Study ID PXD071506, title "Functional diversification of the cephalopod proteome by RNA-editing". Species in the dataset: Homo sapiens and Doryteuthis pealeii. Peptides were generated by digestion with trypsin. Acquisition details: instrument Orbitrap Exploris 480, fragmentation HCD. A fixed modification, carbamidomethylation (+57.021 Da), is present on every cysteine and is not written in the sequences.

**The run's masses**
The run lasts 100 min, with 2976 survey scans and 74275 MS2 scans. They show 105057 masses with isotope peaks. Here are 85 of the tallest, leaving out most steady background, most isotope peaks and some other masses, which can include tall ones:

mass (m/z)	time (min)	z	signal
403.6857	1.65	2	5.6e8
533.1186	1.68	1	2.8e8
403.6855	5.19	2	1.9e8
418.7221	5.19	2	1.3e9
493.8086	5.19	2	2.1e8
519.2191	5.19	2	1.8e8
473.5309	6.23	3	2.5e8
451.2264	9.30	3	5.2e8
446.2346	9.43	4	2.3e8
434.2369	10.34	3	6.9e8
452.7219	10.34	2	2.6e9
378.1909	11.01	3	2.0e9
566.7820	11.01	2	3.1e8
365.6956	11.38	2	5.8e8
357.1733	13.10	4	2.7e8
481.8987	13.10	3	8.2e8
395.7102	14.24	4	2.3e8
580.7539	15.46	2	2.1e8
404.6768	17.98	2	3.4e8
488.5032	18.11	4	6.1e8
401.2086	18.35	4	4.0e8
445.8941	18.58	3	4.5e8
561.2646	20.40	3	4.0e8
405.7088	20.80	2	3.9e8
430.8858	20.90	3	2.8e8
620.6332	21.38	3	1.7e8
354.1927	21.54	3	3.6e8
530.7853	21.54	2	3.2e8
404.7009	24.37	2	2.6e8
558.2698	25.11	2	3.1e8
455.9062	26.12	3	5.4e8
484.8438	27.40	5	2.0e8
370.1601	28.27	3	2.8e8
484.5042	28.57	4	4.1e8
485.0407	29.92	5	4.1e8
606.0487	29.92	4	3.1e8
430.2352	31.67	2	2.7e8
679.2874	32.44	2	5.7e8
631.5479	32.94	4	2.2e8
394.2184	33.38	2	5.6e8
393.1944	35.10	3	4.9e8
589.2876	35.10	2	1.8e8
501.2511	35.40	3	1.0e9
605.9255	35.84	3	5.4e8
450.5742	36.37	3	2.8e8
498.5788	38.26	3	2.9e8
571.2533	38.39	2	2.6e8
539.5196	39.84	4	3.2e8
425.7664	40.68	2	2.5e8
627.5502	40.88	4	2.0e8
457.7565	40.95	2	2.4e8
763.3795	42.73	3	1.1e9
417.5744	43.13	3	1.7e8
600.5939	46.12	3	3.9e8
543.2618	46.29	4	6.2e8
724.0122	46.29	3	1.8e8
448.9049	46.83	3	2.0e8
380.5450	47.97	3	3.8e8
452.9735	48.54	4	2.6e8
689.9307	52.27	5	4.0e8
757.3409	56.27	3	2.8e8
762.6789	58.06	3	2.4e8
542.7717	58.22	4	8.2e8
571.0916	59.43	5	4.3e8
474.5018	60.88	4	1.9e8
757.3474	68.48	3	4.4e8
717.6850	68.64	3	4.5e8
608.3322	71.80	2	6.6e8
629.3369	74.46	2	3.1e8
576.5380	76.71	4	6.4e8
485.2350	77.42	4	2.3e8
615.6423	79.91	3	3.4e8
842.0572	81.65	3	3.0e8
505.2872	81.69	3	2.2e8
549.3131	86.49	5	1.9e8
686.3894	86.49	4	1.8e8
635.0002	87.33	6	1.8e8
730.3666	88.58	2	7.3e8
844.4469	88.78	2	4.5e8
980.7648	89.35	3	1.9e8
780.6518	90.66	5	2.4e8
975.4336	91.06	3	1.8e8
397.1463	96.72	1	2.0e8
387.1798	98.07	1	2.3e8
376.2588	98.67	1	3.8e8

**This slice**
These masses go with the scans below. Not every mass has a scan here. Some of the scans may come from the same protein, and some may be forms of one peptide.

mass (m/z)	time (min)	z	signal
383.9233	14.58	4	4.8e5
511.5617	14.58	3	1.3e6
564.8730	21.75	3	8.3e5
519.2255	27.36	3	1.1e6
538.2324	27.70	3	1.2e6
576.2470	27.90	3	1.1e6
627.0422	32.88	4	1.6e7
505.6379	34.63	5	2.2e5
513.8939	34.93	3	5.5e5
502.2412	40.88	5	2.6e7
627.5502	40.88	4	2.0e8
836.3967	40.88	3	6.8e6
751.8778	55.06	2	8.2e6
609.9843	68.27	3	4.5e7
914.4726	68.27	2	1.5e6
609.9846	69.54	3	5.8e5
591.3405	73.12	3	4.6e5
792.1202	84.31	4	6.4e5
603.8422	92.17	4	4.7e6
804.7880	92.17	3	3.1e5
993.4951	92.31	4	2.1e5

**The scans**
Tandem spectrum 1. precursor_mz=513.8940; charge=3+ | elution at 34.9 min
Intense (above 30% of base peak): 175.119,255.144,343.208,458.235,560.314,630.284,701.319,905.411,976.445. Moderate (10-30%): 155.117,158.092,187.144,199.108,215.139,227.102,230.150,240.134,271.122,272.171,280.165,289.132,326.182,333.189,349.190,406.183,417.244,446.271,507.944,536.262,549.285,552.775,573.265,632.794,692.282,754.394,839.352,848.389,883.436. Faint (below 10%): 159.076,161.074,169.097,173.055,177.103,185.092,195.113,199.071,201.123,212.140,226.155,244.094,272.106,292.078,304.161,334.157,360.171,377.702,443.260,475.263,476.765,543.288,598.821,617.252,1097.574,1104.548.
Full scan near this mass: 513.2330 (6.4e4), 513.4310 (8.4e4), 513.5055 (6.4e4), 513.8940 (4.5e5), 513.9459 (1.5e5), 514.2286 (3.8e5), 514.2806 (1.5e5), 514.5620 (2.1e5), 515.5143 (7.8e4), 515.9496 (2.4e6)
Interpretation: SGMCKAGFAGDDAPR [high]
Marked peaks: 175.119 y1 +R, 272.171 y2 +P, 343.208 y3 +A, 458.235 y4 +D, 573.265 y5 +D, 630.284 y6 +G, 701.319 y7 +A, 848.389 y8 +F, 905.411 y9 +G, 976.445 y10 +A, 1104.548 y11 +K, 552.775 y11^2+, 632.794 y12^2+ +C, 692.282 b7, 839.352 b8 +F, 158.092 y1-NH3, 255.144 y2-NH3, 326.182 y3-NH3, 617.252 b6-H2O, 169.097 AP internal, 173.055 GD internal, 244.094 AGD internal, 289.132 CK internal, 292.078 MC internal, 360.171 CKA internal

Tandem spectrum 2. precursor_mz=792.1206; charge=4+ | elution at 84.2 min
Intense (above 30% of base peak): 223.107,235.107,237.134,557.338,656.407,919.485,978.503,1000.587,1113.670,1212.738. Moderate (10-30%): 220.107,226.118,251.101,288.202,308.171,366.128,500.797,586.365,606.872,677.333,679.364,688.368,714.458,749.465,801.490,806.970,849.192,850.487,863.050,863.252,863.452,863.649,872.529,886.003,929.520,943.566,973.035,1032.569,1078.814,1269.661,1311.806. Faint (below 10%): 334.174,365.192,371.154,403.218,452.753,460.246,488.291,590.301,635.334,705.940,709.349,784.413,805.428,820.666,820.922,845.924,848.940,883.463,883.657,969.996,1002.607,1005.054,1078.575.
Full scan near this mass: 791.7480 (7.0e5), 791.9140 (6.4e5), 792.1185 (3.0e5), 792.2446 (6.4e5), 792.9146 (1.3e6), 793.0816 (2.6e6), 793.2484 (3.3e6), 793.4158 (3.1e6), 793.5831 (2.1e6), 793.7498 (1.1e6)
Interpretation: no reliable match

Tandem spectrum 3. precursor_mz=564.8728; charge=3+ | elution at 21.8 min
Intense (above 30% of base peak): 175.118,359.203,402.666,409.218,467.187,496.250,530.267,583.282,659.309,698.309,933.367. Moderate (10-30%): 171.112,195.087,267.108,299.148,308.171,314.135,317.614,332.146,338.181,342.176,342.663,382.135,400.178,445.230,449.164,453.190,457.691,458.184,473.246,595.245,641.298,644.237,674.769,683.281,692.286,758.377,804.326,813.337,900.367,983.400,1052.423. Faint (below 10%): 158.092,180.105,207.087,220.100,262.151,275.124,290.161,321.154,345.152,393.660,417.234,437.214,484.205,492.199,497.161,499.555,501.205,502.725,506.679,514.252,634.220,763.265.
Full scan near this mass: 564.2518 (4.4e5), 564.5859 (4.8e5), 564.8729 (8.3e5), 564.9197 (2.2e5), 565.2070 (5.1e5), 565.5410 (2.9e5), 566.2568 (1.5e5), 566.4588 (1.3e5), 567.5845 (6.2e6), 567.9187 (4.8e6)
Interpretation: IGHHS(+79.97)T(+79.97)SDDSSAYR [medium]; alternatively IGHHS(+79.97)TS(+79.97)DDSSAYR [very low]
Too few site-determining ions to place the modification firmly.
Marked peaks, taking the likeliest candidate: 175.118 y1 +R, 338.181 y2 +Y, 409.218 y3 +A, 496.250 y4 +S, 583.282 y5 +S, 698.309 y6 +D, 813.337 y7 +D, 900.367 y8 +S, 171.112 b2 +IG, 308.171 b3 +H, 445.230 b4 +H, 158.092 y1-NH3, 321.154 y2-NH3, 983.400 y9-H3PO4, 644.237 y11-H3PO4^2+, 290.161 b3-H2O, 514.252 b5-H3PO4, 449.164 b8-H3PO4^2+, 506.679 b9-H3PO4^2+, 417.234 a4, 332.146 GHH internal

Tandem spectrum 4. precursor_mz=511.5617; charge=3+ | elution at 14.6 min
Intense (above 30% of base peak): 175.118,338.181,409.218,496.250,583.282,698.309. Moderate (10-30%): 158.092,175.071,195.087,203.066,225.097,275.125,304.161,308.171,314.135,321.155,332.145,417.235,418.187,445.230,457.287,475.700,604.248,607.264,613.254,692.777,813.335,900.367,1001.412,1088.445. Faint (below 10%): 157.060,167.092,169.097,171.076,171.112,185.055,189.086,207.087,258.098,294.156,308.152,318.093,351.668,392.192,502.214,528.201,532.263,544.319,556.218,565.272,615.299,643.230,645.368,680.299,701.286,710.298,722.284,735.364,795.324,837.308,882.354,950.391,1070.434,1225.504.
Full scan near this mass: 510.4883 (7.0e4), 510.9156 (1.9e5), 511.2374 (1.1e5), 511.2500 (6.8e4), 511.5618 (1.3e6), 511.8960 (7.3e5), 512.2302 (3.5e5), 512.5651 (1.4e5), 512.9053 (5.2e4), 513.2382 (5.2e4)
Interpretation: IGHHSTSDDSSAYR [high]
Marked peaks: 175.118 y1 +R, 338.181 y2 +Y, 409.218 y3 +A, 496.250 y4 +S, 583.282 y5 +S, 698.309 y6 +D, 813.335 y7 +D, 900.367 y8 +S, 1001.412 y9 +T, 1088.445 y10 +S, 1225.504 y11 +H, 613.254 y11^2+, 710.298 y13^2+ +GH, 171.112 b2 +IG, 308.171 b3 +H, 445.230 b4 +H, 532.263 b5 +S, 418.187 b8^2+ +TSD, 950.391 b9 +D, 475.700 b9^2+, 158.092 y1-NH3, 321.155 y2-NH3, 392.192 y3-NH3, 565.272 y5-H2O, 680.299 y6-H2O, 795.324 y7-H2O, 882.354 y8-H2O, 1070.434 y10-H2O, 604.248 y11-H2O^2+, 701.286 y13-H2O^2+, 615.299 b6-H2O, 308.152 b6-H2O^2+, 351.668 b7-H2O^2+, 417.235 a4, 157.060 SS-H2O internal, 167.092 GH-CO internal, 171.076 ST-H2O internal, 175.071 SS internal, 185.055 SD-H2O internal, 189.086 ST internal, 195.087 GH internal, 203.066 SD internal, 207.087 HS-H2O internal, 225.097 HS internal, 275.125 HH internal, 318.093 SDD internal, 332.145 GHH internal

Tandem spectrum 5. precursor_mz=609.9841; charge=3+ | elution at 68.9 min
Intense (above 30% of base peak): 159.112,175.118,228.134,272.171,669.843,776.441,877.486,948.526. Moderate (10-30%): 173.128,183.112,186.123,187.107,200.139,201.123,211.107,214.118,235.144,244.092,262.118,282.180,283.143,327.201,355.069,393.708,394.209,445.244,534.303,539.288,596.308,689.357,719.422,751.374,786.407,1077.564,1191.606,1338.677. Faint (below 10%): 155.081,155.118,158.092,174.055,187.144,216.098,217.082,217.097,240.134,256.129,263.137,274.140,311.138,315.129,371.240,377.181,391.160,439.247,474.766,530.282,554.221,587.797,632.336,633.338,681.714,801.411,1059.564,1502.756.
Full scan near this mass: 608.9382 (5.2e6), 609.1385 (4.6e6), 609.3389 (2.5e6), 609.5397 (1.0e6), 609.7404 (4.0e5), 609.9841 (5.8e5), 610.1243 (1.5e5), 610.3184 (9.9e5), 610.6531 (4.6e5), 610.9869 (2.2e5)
Interpretation: INVYFNEATGGKYVPR [high]
Marked peaks: 175.118 y1 +R, 272.171 y2 +P, 371.240 y3 +V, 186.123 y3^2+, 534.303 y4 +Y, 719.422 y6 +GK, 776.441 y7 +G, 877.486 y8 +T, 439.247 y8^2+, 948.526 y9 +A, 474.766 y9^2+, 1077.564 y10 +E, 539.288 y10^2+, 1191.606 y11 +N, 596.308 y11^2+, 1338.677 y12 +F, 669.843 y12^2+, 228.134 b2 +IN, 327.201 b3 +V, 751.374 b6 +YFN, 158.092 y1-NH3, 1059.564 y10-H2O, 530.282 y10-H2O^2+, 587.797 y11-NH3^2+, 211.107 b2-NH3, 200.139 a2, 214.118 NV internal, 216.098 TGG internal, 235.144 VY-CO internal, 244.092 NE internal, 262.118 FN internal, 263.137 VY internal, 283.143 YF-CO internal, 311.138 YF internal, 315.129 NEA internal, 377.181 NVY internal, 391.160 FNE internal, 554.221 YFNE internal

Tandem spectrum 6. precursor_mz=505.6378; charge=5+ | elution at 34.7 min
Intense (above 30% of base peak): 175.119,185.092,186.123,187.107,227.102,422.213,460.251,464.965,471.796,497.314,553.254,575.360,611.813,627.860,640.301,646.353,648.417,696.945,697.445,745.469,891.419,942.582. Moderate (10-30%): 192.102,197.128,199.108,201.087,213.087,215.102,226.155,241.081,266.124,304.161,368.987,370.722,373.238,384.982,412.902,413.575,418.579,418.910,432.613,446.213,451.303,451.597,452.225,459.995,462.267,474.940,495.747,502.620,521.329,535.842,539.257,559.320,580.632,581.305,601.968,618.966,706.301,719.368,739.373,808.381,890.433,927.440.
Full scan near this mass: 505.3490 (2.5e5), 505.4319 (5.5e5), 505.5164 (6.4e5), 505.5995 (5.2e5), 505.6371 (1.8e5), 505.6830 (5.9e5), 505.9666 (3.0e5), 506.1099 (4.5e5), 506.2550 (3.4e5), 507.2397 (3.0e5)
Interpretation: HQGVMVGM(+15.99)GQKDSYVGDEAQ(+0.98)SKR [medium]
Marked peaks: 175.119 y1 +R, 719.368 y6, 891.419 y8 +GD, 446.213 y8^2+, 495.747 y9^2+ +V, 266.124 b2 +HQ, 422.213 b4 +GV, 553.254 b5 +M

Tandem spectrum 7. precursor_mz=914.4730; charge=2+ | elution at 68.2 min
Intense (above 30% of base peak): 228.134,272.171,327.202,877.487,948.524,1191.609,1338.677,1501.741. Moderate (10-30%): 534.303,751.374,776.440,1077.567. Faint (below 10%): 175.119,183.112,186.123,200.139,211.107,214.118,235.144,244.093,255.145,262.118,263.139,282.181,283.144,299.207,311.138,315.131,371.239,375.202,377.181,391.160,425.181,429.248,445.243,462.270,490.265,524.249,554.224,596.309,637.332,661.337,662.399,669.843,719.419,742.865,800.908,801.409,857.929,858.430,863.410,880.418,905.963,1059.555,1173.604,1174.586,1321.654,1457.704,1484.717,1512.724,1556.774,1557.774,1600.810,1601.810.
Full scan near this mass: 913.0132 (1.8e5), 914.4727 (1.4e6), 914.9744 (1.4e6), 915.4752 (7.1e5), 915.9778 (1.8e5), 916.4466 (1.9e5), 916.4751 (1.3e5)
Same neutral mass as scan 5, at another charge. The peaks in common include that scan's y7, y8, y9, y10, y11, y11^2+, y12 and y12^2+.
Interpretation: INVYFNEATGGKYVPR [high]
Marked peaks: 175.119 y1 +R, 272.171 y2 +P, 371.239 y3 +V, 534.303 y4 +Y, 662.399 y5 +K, 719.419 y6 +G, 776.440 y7 +G, 877.487 y8 +T, 948.524 y9 +A, 1077.567 y10 +E, 1191.609 y11 +N, 596.309 y11^2+, 1338.677 y12 +F, 669.843 y12^2+, 1501.741 y13 +Y, 1600.810 y14 +V, 800.908 y14^2+, 857.929 y15^2+ +N, 228.134 b2 +IN, 327.202 b3 +V, 490.265 b4 +Y, 637.332 b5 +F, 751.374 b6 +N, 880.418 b7 +E, 1457.704 b13, 1556.774 b14 +V, 255.145 y2-NH3, 1059.555 y10-H2O, 1173.604 y11-H2O, 1174.586 y11-NH3, 1321.654 y12-NH3, 1484.717 y13-NH3, 742.865 y13-NH3^2+, 211.107 b2-NH3, 200.139 a2, 299.207 a3, 462.270 a4, 905.963 prec-NH3^2+, 186.123 GK internal, 214.118 NV internal, 235.144 VY-CO internal, 244.093 NE internal, 262.118 FN internal, 263.139 VY internal, 283.144 YF-CO internal, 311.138 YF internal, 315.131 NEA internal, 377.181 NVY internal, 391.160 FNE internal, 425.181 YFN internal, 524.249 NVYF internal, 554.224 YFNE internal, 801.409 y14^2+ isotope, 858.430 y15^2+ isotope, 1557.774 b14 isotope, 1601.810 y14 isotope

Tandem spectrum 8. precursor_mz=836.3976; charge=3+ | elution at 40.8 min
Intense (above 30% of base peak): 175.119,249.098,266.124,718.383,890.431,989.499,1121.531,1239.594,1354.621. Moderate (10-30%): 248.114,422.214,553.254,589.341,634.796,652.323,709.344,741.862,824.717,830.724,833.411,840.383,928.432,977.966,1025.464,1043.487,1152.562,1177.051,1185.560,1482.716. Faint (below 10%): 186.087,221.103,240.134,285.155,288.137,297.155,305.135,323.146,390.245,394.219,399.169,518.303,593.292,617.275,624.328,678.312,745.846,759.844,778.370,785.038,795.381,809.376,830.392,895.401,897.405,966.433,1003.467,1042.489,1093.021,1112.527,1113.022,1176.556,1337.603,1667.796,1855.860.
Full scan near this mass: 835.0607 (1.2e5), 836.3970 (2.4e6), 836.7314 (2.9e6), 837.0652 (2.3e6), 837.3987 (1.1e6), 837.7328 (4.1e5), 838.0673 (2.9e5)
Interpretation: HQGVMVGMGQKDSYVGDEAQSKR [high]
Marked peaks: 175.119 y1 +R, 390.245 y3 +SK, 518.303 y4 +Q, 589.341 y5 +A, 718.383 y6 +E, 833.411 y7 +D, 890.431 y8 +G, 989.499 y9 +V, 1152.562 y10 +Y, 1239.594 y11 +S, 1354.621 y12 +D, 1482.716 y13 +K, 741.862 y13^2+, 1667.796 y15 +GQ, 1855.860 y17 +GM, 928.432 y17^2+, 977.966 y18^2+ +V, 1043.487 y19^2+ +M, 1093.021 y20^2+ +V, 1121.531 y21^2+ +G, 1185.560 y22^2+ +Q, 266.124 b2 +HQ, 323.146 b3 +G, 422.214 b4 +V, 553.254 b5 +M, 652.323 b6 +V, 709.344 b7 +G, 840.383 b8 +M, 897.405 b9 +G, 1025.464 b10 +Q, 634.796 b12^2+ +KD, 678.312 b13^2+ +S, 759.844 b14^2+ +Y, 809.376 b15^2+ +V, 895.401 b17^2+ +GD, 1112.527 y21-H2O^2+, 1113.022 y21-NH3^2+, 1176.556 y22-H2O^2+, 1177.051 y22-NH3^2+, 248.114 b2-H2O, 249.098 b2-NH3, 305.135 b3-H2O, 1337.603 b13-H2O, 394.219 a4, 624.328 a6, 830.392 prec-H2O^3+, 830.724 prec-NH3^3+, 186.087 QG internal, 285.155 QGV internal, 288.137 GVM internal

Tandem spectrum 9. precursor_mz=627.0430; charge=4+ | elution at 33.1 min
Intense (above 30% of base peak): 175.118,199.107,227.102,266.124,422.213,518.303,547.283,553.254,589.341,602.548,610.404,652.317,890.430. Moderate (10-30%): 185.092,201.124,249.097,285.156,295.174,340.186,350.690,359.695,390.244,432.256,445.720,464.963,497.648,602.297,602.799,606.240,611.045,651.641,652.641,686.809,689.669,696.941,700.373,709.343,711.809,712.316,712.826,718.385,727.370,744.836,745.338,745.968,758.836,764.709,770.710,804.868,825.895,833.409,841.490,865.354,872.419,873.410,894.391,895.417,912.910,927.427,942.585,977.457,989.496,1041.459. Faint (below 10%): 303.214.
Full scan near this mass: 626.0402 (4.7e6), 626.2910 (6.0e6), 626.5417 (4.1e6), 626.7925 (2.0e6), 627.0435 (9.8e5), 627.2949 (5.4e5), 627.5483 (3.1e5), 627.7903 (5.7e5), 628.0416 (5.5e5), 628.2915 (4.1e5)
Relative to scan 8, this peptide measures about 2.03 Da lighter. Shared peaks include scan 8's y1, y3, y4, y5, y6, y7, y8 and y9. Shifted by that mass, divided by the ion's charge: that scan's b14^2+ to 758.836, b17^2+ to 894.391, y17^2+ to 927.427.
Interpretation: HQGVMVGM(+15.99)GQKDS(-18.01)YVGDEAQSKR [medium]; alternatively HQGVMVGM(+15.99)GQKD(-18.01)SYVGDEAQSKR [very low]
Too few site-determining ions to place the modification firmly.
Marked peaks, taking the likeliest candidate: 175.118 y1 +R, 303.214 y2 +K, 390.244 y3 +S, 518.303 y4 +Q, 589.341 y5 +A, 295.174 y5^2+, 718.385 y6 +E, 359.695 y6^2+, 833.409 y7 +D, 890.430 y8 +G, 445.720 y8^2+, 989.496 y9 +V, 927.427 y17^2+, 651.641 y18^3+ +V, 266.124 b2 +HQ, 422.213 b4 +GV, 553.254 b5 +M, 652.317 b6 +V, 709.343 b7 +G, 1041.459 b10 +M(+15.99)GQ, 758.836 b14^2+, 894.391 b17^2+ +VGD, 700.373 y6-H2O, 350.690 y6-H2O^2+, 872.419 y8-H2O, 873.410 y8-NH3, 249.097 b2-NH3, 977.457 b10-CH4SO, 611.045 prec-CH4SO^4+, 285.156 QGV internal

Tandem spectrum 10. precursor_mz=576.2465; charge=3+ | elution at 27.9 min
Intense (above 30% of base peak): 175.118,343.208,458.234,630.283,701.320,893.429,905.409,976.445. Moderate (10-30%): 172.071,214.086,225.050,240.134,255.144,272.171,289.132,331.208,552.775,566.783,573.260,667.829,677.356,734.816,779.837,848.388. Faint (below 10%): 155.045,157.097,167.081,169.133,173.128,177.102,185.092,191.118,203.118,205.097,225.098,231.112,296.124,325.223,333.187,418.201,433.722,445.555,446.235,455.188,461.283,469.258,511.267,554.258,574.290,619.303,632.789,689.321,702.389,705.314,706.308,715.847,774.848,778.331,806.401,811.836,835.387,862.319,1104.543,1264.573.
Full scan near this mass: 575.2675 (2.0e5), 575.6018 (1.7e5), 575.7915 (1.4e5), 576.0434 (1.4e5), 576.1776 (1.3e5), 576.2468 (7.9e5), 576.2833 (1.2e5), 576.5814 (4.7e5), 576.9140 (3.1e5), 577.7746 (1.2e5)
Compared with scan 1, the neutral mass is about 187.06 Da heavier. The peaks in common include scan 1's y6, y7, y8, y9, y10, y11, y11^2+ and y12^2+.
Interpretation: NGSGM(+15.99)CKAGFAGDDAPR [high]
Marked peaks: 175.118 y1 +R, 272.171 y2 +P, 343.208 y3 +A, 458.234 y4 +D, 573.260 y5 +D, 630.283 y6 +G, 701.320 y7 +A, 848.388 y8 +F, 905.409 y9 +G, 976.445 y10 +A, 1104.543 y11 +K, 552.775 y11^2+, 1264.573 y12 +C, 632.789 y12^2+, 706.308 y13^2+ +M(+15.99), 734.816 y14^2+ +G, 778.331 y15^2+ +S, 172.071 b2 +NG, 255.144 y2-NH3, 155.045 b2-NH3, 862.319 b9-NH3, 177.102 GF-CO internal, 205.097 GF internal, 289.132 CK internal

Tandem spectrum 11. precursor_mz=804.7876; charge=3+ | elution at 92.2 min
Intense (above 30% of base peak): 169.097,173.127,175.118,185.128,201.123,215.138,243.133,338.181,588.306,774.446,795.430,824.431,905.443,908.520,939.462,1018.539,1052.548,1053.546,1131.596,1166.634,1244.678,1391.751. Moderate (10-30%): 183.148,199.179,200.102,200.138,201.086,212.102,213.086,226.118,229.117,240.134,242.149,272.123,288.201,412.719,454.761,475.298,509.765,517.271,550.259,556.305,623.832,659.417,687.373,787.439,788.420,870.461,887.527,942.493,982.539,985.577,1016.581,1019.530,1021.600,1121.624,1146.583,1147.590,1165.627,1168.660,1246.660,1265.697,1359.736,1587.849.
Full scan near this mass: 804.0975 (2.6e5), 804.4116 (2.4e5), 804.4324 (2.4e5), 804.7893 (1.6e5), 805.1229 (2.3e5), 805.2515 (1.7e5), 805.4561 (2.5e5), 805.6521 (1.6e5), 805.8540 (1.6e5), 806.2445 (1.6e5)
Interpretation: LAKENAPAIIFIDEIDAIATKR [high]
Marked peaks: 175.118 y1 +R, 475.298 y4 +ATK, 659.417 y6 +AI, 774.446 y7 +D, 887.527 y8 +I, 1016.581 y9 +E, 1131.596 y10 +D, 1244.678 y11 +I, 1391.751 y12 +F, 185.128 b2 +LA, 556.305 b5 +KEN, 795.430 b8 +APA, 908.520 b9 +I, 454.761 b9^2+, 1021.600 b10 +I, 1168.660 b11 +F, 687.373 y12-H2O^2+, 240.134 APA internal

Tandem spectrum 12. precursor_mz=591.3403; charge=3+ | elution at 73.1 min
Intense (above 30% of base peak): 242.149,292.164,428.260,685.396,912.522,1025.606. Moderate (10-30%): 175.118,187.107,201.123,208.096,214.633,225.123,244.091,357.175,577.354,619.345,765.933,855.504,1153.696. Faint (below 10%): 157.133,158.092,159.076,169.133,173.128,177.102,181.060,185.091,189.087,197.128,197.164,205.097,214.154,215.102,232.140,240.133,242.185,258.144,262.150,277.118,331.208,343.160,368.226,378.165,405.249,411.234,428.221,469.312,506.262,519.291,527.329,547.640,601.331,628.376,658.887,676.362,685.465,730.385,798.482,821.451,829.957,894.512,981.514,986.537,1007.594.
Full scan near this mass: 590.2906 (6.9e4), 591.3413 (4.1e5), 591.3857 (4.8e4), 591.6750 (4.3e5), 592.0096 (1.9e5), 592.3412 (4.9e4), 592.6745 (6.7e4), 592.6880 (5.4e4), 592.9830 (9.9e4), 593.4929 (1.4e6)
Interpretation: LQDVYKIGGIGTVPVGR [high]
Marked peaks: 175.118 y1 +R, 232.140 y2 +G, 331.208 y3 +V, 428.260 y4 +P, 214.633 y4^2+, 527.329 y5 +V, 628.376 y6 +T, 685.396 y7 +G, 798.482 y8 +I, 855.504 y9 +G, 912.522 y10 +G, 1025.606 y11 +I, 1153.696 y12 +K, 577.354 y12^2+, 658.887 y13^2+ +Y, 765.933 y15^2+ +DV, 829.957 y16^2+ +Q, 242.149 b2 +LQ, 357.175 b3 +D, 158.092 y1-NH3, 411.234 y4-NH3, 894.512 y10-H2O, 1007.594 y11-H2O, 821.451 y16-NH3^2+, 225.123 b2-NH3, 214.154 a2, 159.076 GT internal, 169.133 VP-CO internal, 173.128 TV-CO internal, 187.107 DV-CO internal, 197.128 VP internal, 201.123 TV internal, 215.102 DV internal, 240.133 GTV-H2O internal, 242.185 KI internal, 244.091 QD internal, 258.144 GTV internal, 292.164 YK internal, 343.160 QDV internal, 378.165 DVY internal, 405.249 YKI internal, 506.262 DVYK internal

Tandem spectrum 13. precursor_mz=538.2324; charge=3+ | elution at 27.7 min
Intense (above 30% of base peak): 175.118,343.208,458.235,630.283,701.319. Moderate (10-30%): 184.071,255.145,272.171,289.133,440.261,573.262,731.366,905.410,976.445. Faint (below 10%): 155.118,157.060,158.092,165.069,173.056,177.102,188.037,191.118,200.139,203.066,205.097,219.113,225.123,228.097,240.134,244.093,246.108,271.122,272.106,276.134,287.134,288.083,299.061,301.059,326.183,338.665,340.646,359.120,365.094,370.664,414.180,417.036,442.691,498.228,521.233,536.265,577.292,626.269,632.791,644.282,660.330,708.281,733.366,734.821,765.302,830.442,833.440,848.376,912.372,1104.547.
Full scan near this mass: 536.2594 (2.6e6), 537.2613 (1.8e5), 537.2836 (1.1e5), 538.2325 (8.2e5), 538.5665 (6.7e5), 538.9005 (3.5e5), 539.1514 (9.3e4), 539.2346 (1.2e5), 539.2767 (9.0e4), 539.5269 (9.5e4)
Compared with scan 10, the neutral mass is about 114.04 Da lighter. Shared peaks include that scan's y5, y6, y7, y9, y10, y11, y12^2+ and y14^2+.
Interpretation: GSGM(+15.99)CKAGFAGDDAPR [high]
Marked peaks: 175.118 y1 +R, 272.171 y2 +P, 343.208 y3 +A, 458.235 y4 +D, 573.262 y5 +D, 287.134 y5^2+, 630.283 y6 +G, 701.319 y7 +A, 905.410 y9 +GF, 976.445 y10 +A, 1104.547 y11 +K, 632.791 y12^2+ +C, 734.821 y14^2+ +GM(+15.99), 708.281 b7, 765.302 b8 +G, 912.372 b9 +F, 158.092 y1-NH3, 255.145 y2-NH3, 326.183 y3-NH3, 184.071 b3-H2O, 644.282 b7-CH4SO, 848.376 b9-CH4SO, 173.056 GD internal, 177.102 GF-CO internal, 191.118 FA-CO internal, 200.139 KA internal, 205.097 GF internal, 219.113 FA internal, 244.093 AGD internal, 276.134 AGF internal, 288.083 GDD internal, 289.133 CK internal, 359.120 AGDD internal, 365.094 GM(+15.99)C internal

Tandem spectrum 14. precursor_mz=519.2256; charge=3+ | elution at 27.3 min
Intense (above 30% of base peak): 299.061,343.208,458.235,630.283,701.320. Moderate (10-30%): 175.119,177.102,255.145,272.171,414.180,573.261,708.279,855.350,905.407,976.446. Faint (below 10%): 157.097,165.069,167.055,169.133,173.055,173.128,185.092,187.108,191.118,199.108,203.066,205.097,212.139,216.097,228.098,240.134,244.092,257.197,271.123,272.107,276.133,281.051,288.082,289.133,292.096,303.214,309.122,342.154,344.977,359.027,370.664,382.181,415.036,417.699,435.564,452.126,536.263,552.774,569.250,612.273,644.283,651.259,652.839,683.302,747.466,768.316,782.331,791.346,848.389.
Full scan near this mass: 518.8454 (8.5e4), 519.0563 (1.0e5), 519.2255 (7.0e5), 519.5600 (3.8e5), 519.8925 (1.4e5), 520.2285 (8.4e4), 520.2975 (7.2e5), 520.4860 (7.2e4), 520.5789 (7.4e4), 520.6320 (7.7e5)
Compared with scan 1, this peptide measures about 15.99 Da heavier. Recurring here: scan 1's y4, y5, y6, y7, y8, y9, y10 and y11^2+. Shifted by that mass: scan 1's b7 to 708.279, b8 to 855.350.
Interpretation: SGM(+15.99)CKAGFAGDDAPR [high]
Marked peaks: 175.119 y1 +R, 272.171 y2 +P, 343.208 y3 +A, 458.235 y4 +D, 573.261 y5 +D, 630.283 y6 +G, 701.320 y7 +A, 848.389 y8 +F, 905.407 y9 +G, 976.446 y10 +A, 552.774 y11^2+ +K, 292.096 b3 +SGM(+15.99), 452.126 b4 +C, 651.259 b6 +KA, 708.279 b7 +G, 855.350 b8 +F, 255.145 y2-NH3, 612.273 y6-H2O, 228.098 b3-CH4SO, 644.283 b7-CH4SO, 791.346 b8-CH4SO, 173.055 GD internal, 177.102 GF-CO internal, 205.097 GF internal, 244.092 AGD internal, 276.133 AGF internal, 288.082 GDD internal, 289.133 CK internal

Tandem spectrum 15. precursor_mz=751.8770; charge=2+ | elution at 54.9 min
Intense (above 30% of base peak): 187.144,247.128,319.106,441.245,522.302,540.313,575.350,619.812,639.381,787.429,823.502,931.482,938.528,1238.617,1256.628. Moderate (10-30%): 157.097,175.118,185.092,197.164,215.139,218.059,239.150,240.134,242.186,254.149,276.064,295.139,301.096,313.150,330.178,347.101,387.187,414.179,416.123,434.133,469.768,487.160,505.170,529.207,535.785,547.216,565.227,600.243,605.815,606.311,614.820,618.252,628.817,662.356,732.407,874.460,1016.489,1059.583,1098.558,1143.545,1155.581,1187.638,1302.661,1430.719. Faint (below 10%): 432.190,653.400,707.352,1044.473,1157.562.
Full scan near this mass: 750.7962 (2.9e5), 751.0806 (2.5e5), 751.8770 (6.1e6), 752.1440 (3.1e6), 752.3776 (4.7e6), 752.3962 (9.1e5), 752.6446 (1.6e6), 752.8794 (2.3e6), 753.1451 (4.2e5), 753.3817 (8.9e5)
Interpretation: unidentified

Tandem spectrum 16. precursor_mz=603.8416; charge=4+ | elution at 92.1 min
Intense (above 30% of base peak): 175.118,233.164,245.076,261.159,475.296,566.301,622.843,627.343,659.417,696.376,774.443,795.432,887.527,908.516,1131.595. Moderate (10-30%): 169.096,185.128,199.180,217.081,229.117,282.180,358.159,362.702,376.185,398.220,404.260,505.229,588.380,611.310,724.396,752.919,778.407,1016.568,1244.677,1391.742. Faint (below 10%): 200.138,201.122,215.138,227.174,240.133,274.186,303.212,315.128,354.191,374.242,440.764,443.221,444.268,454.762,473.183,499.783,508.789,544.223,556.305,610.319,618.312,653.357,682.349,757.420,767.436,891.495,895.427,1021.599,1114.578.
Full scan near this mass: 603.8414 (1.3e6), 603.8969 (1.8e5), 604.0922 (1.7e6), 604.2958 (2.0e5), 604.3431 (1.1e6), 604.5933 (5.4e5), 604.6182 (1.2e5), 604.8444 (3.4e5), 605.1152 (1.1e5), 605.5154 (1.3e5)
Same neutral mass as scan 11, in a different charge state and at about the same time. Recurring here: scan 11's y4, y6, y7, y8, y9, y10, y11 and y12.
Interpretation: LAKENAPAIIFIDEIDAIATKR [high]
Marked peaks: 175.118 y1 +R, 303.212 y2 +K, 404.260 y3 +T, 475.296 y4 +A, 588.380 y5 +I, 659.417 y6 +A, 774.443 y7 +D, 887.527 y8 +I, 444.268 y8^2+, 1016.568 y9 +E, 508.789 y9^2+, 1131.595 y10 +D, 566.301 y10^2+, 1244.677 y11 +I, 622.843 y11^2+, 1391.742 y12 +F, 696.376 y12^2+, 752.919 y13^2+ +I, 185.128 b2 +LA, 556.305 b5 +KEN, 627.343 b6 +A, 724.396 b7 +P, 362.702 b7^2+, 795.432 b8 +A, 398.220 b8^2+, 908.516 b9 +I, 454.762 b9^2+, 1021.599 b10 +I, 757.420 y7-NH3, 499.783 y9-H2O^2+, 1114.578 y10-NH3, 610.319 b6-NH3, 354.191 b7-NH3^2+, 778.407 b8-NH3, 891.495 b9-NH3, 767.436 a8, 169.096 AP internal, 199.180 II-CO internal, 200.138 AK internal, 201.122 ID-CO internal, 217.081 DE-CO internal, 227.174 II internal, 229.117 ID internal, 233.164 IF-CO internal, 240.133 APA internal, 245.076 DE internal, 261.159 IF internal, 282.180 PAI internal, 315.128 ENA internal, 358.159 IDE internal, 374.242 IIF internal, 376.185 FID internal, 443.221 AKEN internal, 473.183 DEID internal, 505.229 FIDE internal

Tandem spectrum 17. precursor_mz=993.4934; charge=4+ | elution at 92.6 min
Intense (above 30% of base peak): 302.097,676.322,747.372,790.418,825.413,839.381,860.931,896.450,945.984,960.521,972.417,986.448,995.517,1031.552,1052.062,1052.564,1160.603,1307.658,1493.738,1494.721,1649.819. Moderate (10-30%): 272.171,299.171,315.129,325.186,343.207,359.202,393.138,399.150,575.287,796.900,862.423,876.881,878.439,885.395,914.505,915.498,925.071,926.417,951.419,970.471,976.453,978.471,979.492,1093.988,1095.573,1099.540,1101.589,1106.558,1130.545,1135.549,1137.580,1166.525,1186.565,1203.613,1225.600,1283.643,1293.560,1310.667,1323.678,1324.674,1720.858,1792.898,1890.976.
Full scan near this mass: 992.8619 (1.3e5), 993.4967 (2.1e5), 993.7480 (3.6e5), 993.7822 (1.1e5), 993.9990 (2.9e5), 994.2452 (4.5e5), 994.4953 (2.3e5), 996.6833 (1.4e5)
Interpretation: DFIKN(+0.98)MITGTSQADCAVLIVAAGVGEFEAGISKNGQTR isolated at M+1 [low]; alternatively DFIKNMITGTSQ(+0.98)ADCAVLIVAAGVGEFEAGISKNGQTR isolated at M+1 [very low]; alternatively DFIKNMITGTSQADCAVLIVAAGVGEFEAGISKNGQTR isolated at M+2 [very low]
The extra dalton could be deamidation or an isotope peak.
Marked peaks, taking the likeliest candidate: 575.287 y5, 790.418 y7 +SK, 960.521 y9 +GI, 1031.552 y10 +A, 1160.603 y11 +E, 1307.658 y12 +F, 1493.738 y14 +GE, 747.372 y14^2+, 796.900 y15^2+ +V, 1649.819 y16 +G, 825.413 y16^2+, 1720.858 y17 +A, 860.931 y17^2+, 896.450 y18^2+ +A, 1890.976 y19 +V, 945.984 y19^2+, 878.439 y26^3+, 1494.721 y30-H2O^2+, 299.171 VAAG internal, 315.129 QAD internal

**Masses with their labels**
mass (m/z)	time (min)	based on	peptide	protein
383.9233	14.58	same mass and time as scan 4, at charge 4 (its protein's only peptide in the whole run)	IGHHSTSDDSSAYR	BCKDHA (rests on one peptide)
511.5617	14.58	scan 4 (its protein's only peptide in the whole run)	IGHHSTSDDSSAYR	BCKDHA (rests on one peptide)
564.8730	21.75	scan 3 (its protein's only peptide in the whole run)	IGHHS(+79.97)T(+79.97)SDDSSAYR (site uncertain)	BCKDHA (rests on one peptide)
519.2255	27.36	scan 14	SGM(+15.99)CKAGFAGDDAPR	ACTG1 (or a close relative)
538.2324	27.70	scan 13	GSGM(+15.99)CKAGFAGDDAPR	ACTG1 (or a close relative)
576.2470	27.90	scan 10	NGSGM(+15.99)CKAGFAGDDAPR	ACTG1 (or a close relative)
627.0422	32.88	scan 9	HQGVMVGM(+15.99)GQKDS(-18.01)YVGDEAQSKR (site uncertain)	ACTG1 (or a close relative)
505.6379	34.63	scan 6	HQGVMVGM(+15.99)GQKDSYVGDEAQ(+0.98)SKR (uncertain)	ACTG1 (or a close relative), if the peptide is right
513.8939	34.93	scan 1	SGMCKAGFAGDDAPR	ACTG1 (or a close relative)
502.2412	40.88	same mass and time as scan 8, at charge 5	HQGVMVGMGQKDSYVGDEAQSKR	ACTG1 (or a close relative)
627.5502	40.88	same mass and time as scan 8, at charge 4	HQGVMVGMGQKDSYVGDEAQSKR	ACTG1 (or a close relative)
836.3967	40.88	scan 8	HQGVMVGMGQKDSYVGDEAQSKR	ACTG1 (or a close relative)
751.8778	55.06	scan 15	unassigned	-
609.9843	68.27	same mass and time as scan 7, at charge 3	INVYFNEATGGKYVPR	Tubulin beta chain (A4D0I1)
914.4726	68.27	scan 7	INVYFNEATGGKYVPR	Tubulin beta chain (A4D0I1)
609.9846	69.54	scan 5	INVYFNEATGGKYVPR	Tubulin beta chain (A4D0I1)
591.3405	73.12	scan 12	LQDVYKIGGIGTVPVGR	EEF1A1 (or a close relative)
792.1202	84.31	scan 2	unassigned	-
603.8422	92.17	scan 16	LAKENAPAIIFIDEIDAIATKR	PSMC4
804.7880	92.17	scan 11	LAKENAPAIIFIDEIDAIATKR	PSMC4
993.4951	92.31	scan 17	DFIKN(+0.98)MITGTSQADCAVLIVAAGVGEFEAGISKNGQTR isolated at M+1 (uncertain)	EEF1A1 (or a close relative)

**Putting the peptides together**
- Scans 1, 8, 9, 10, 13 and 14: 4 peptides of Actin, cytoplasmic 2 (ACTG1, P63261, Homo sapiens). These scans cover residues 12-28 and 40-62 of its 375 residues. Each could also come from a close relative. Scan 6 may belong here too.
- Scans 12 and 17: 2 peptides of Elongation factor 1-alpha 1 (EEF1A1, P68104, Homo sapiens). These scans cover residues 97-134 and 250-266 of its 462 residues. Each could also come from a close relative.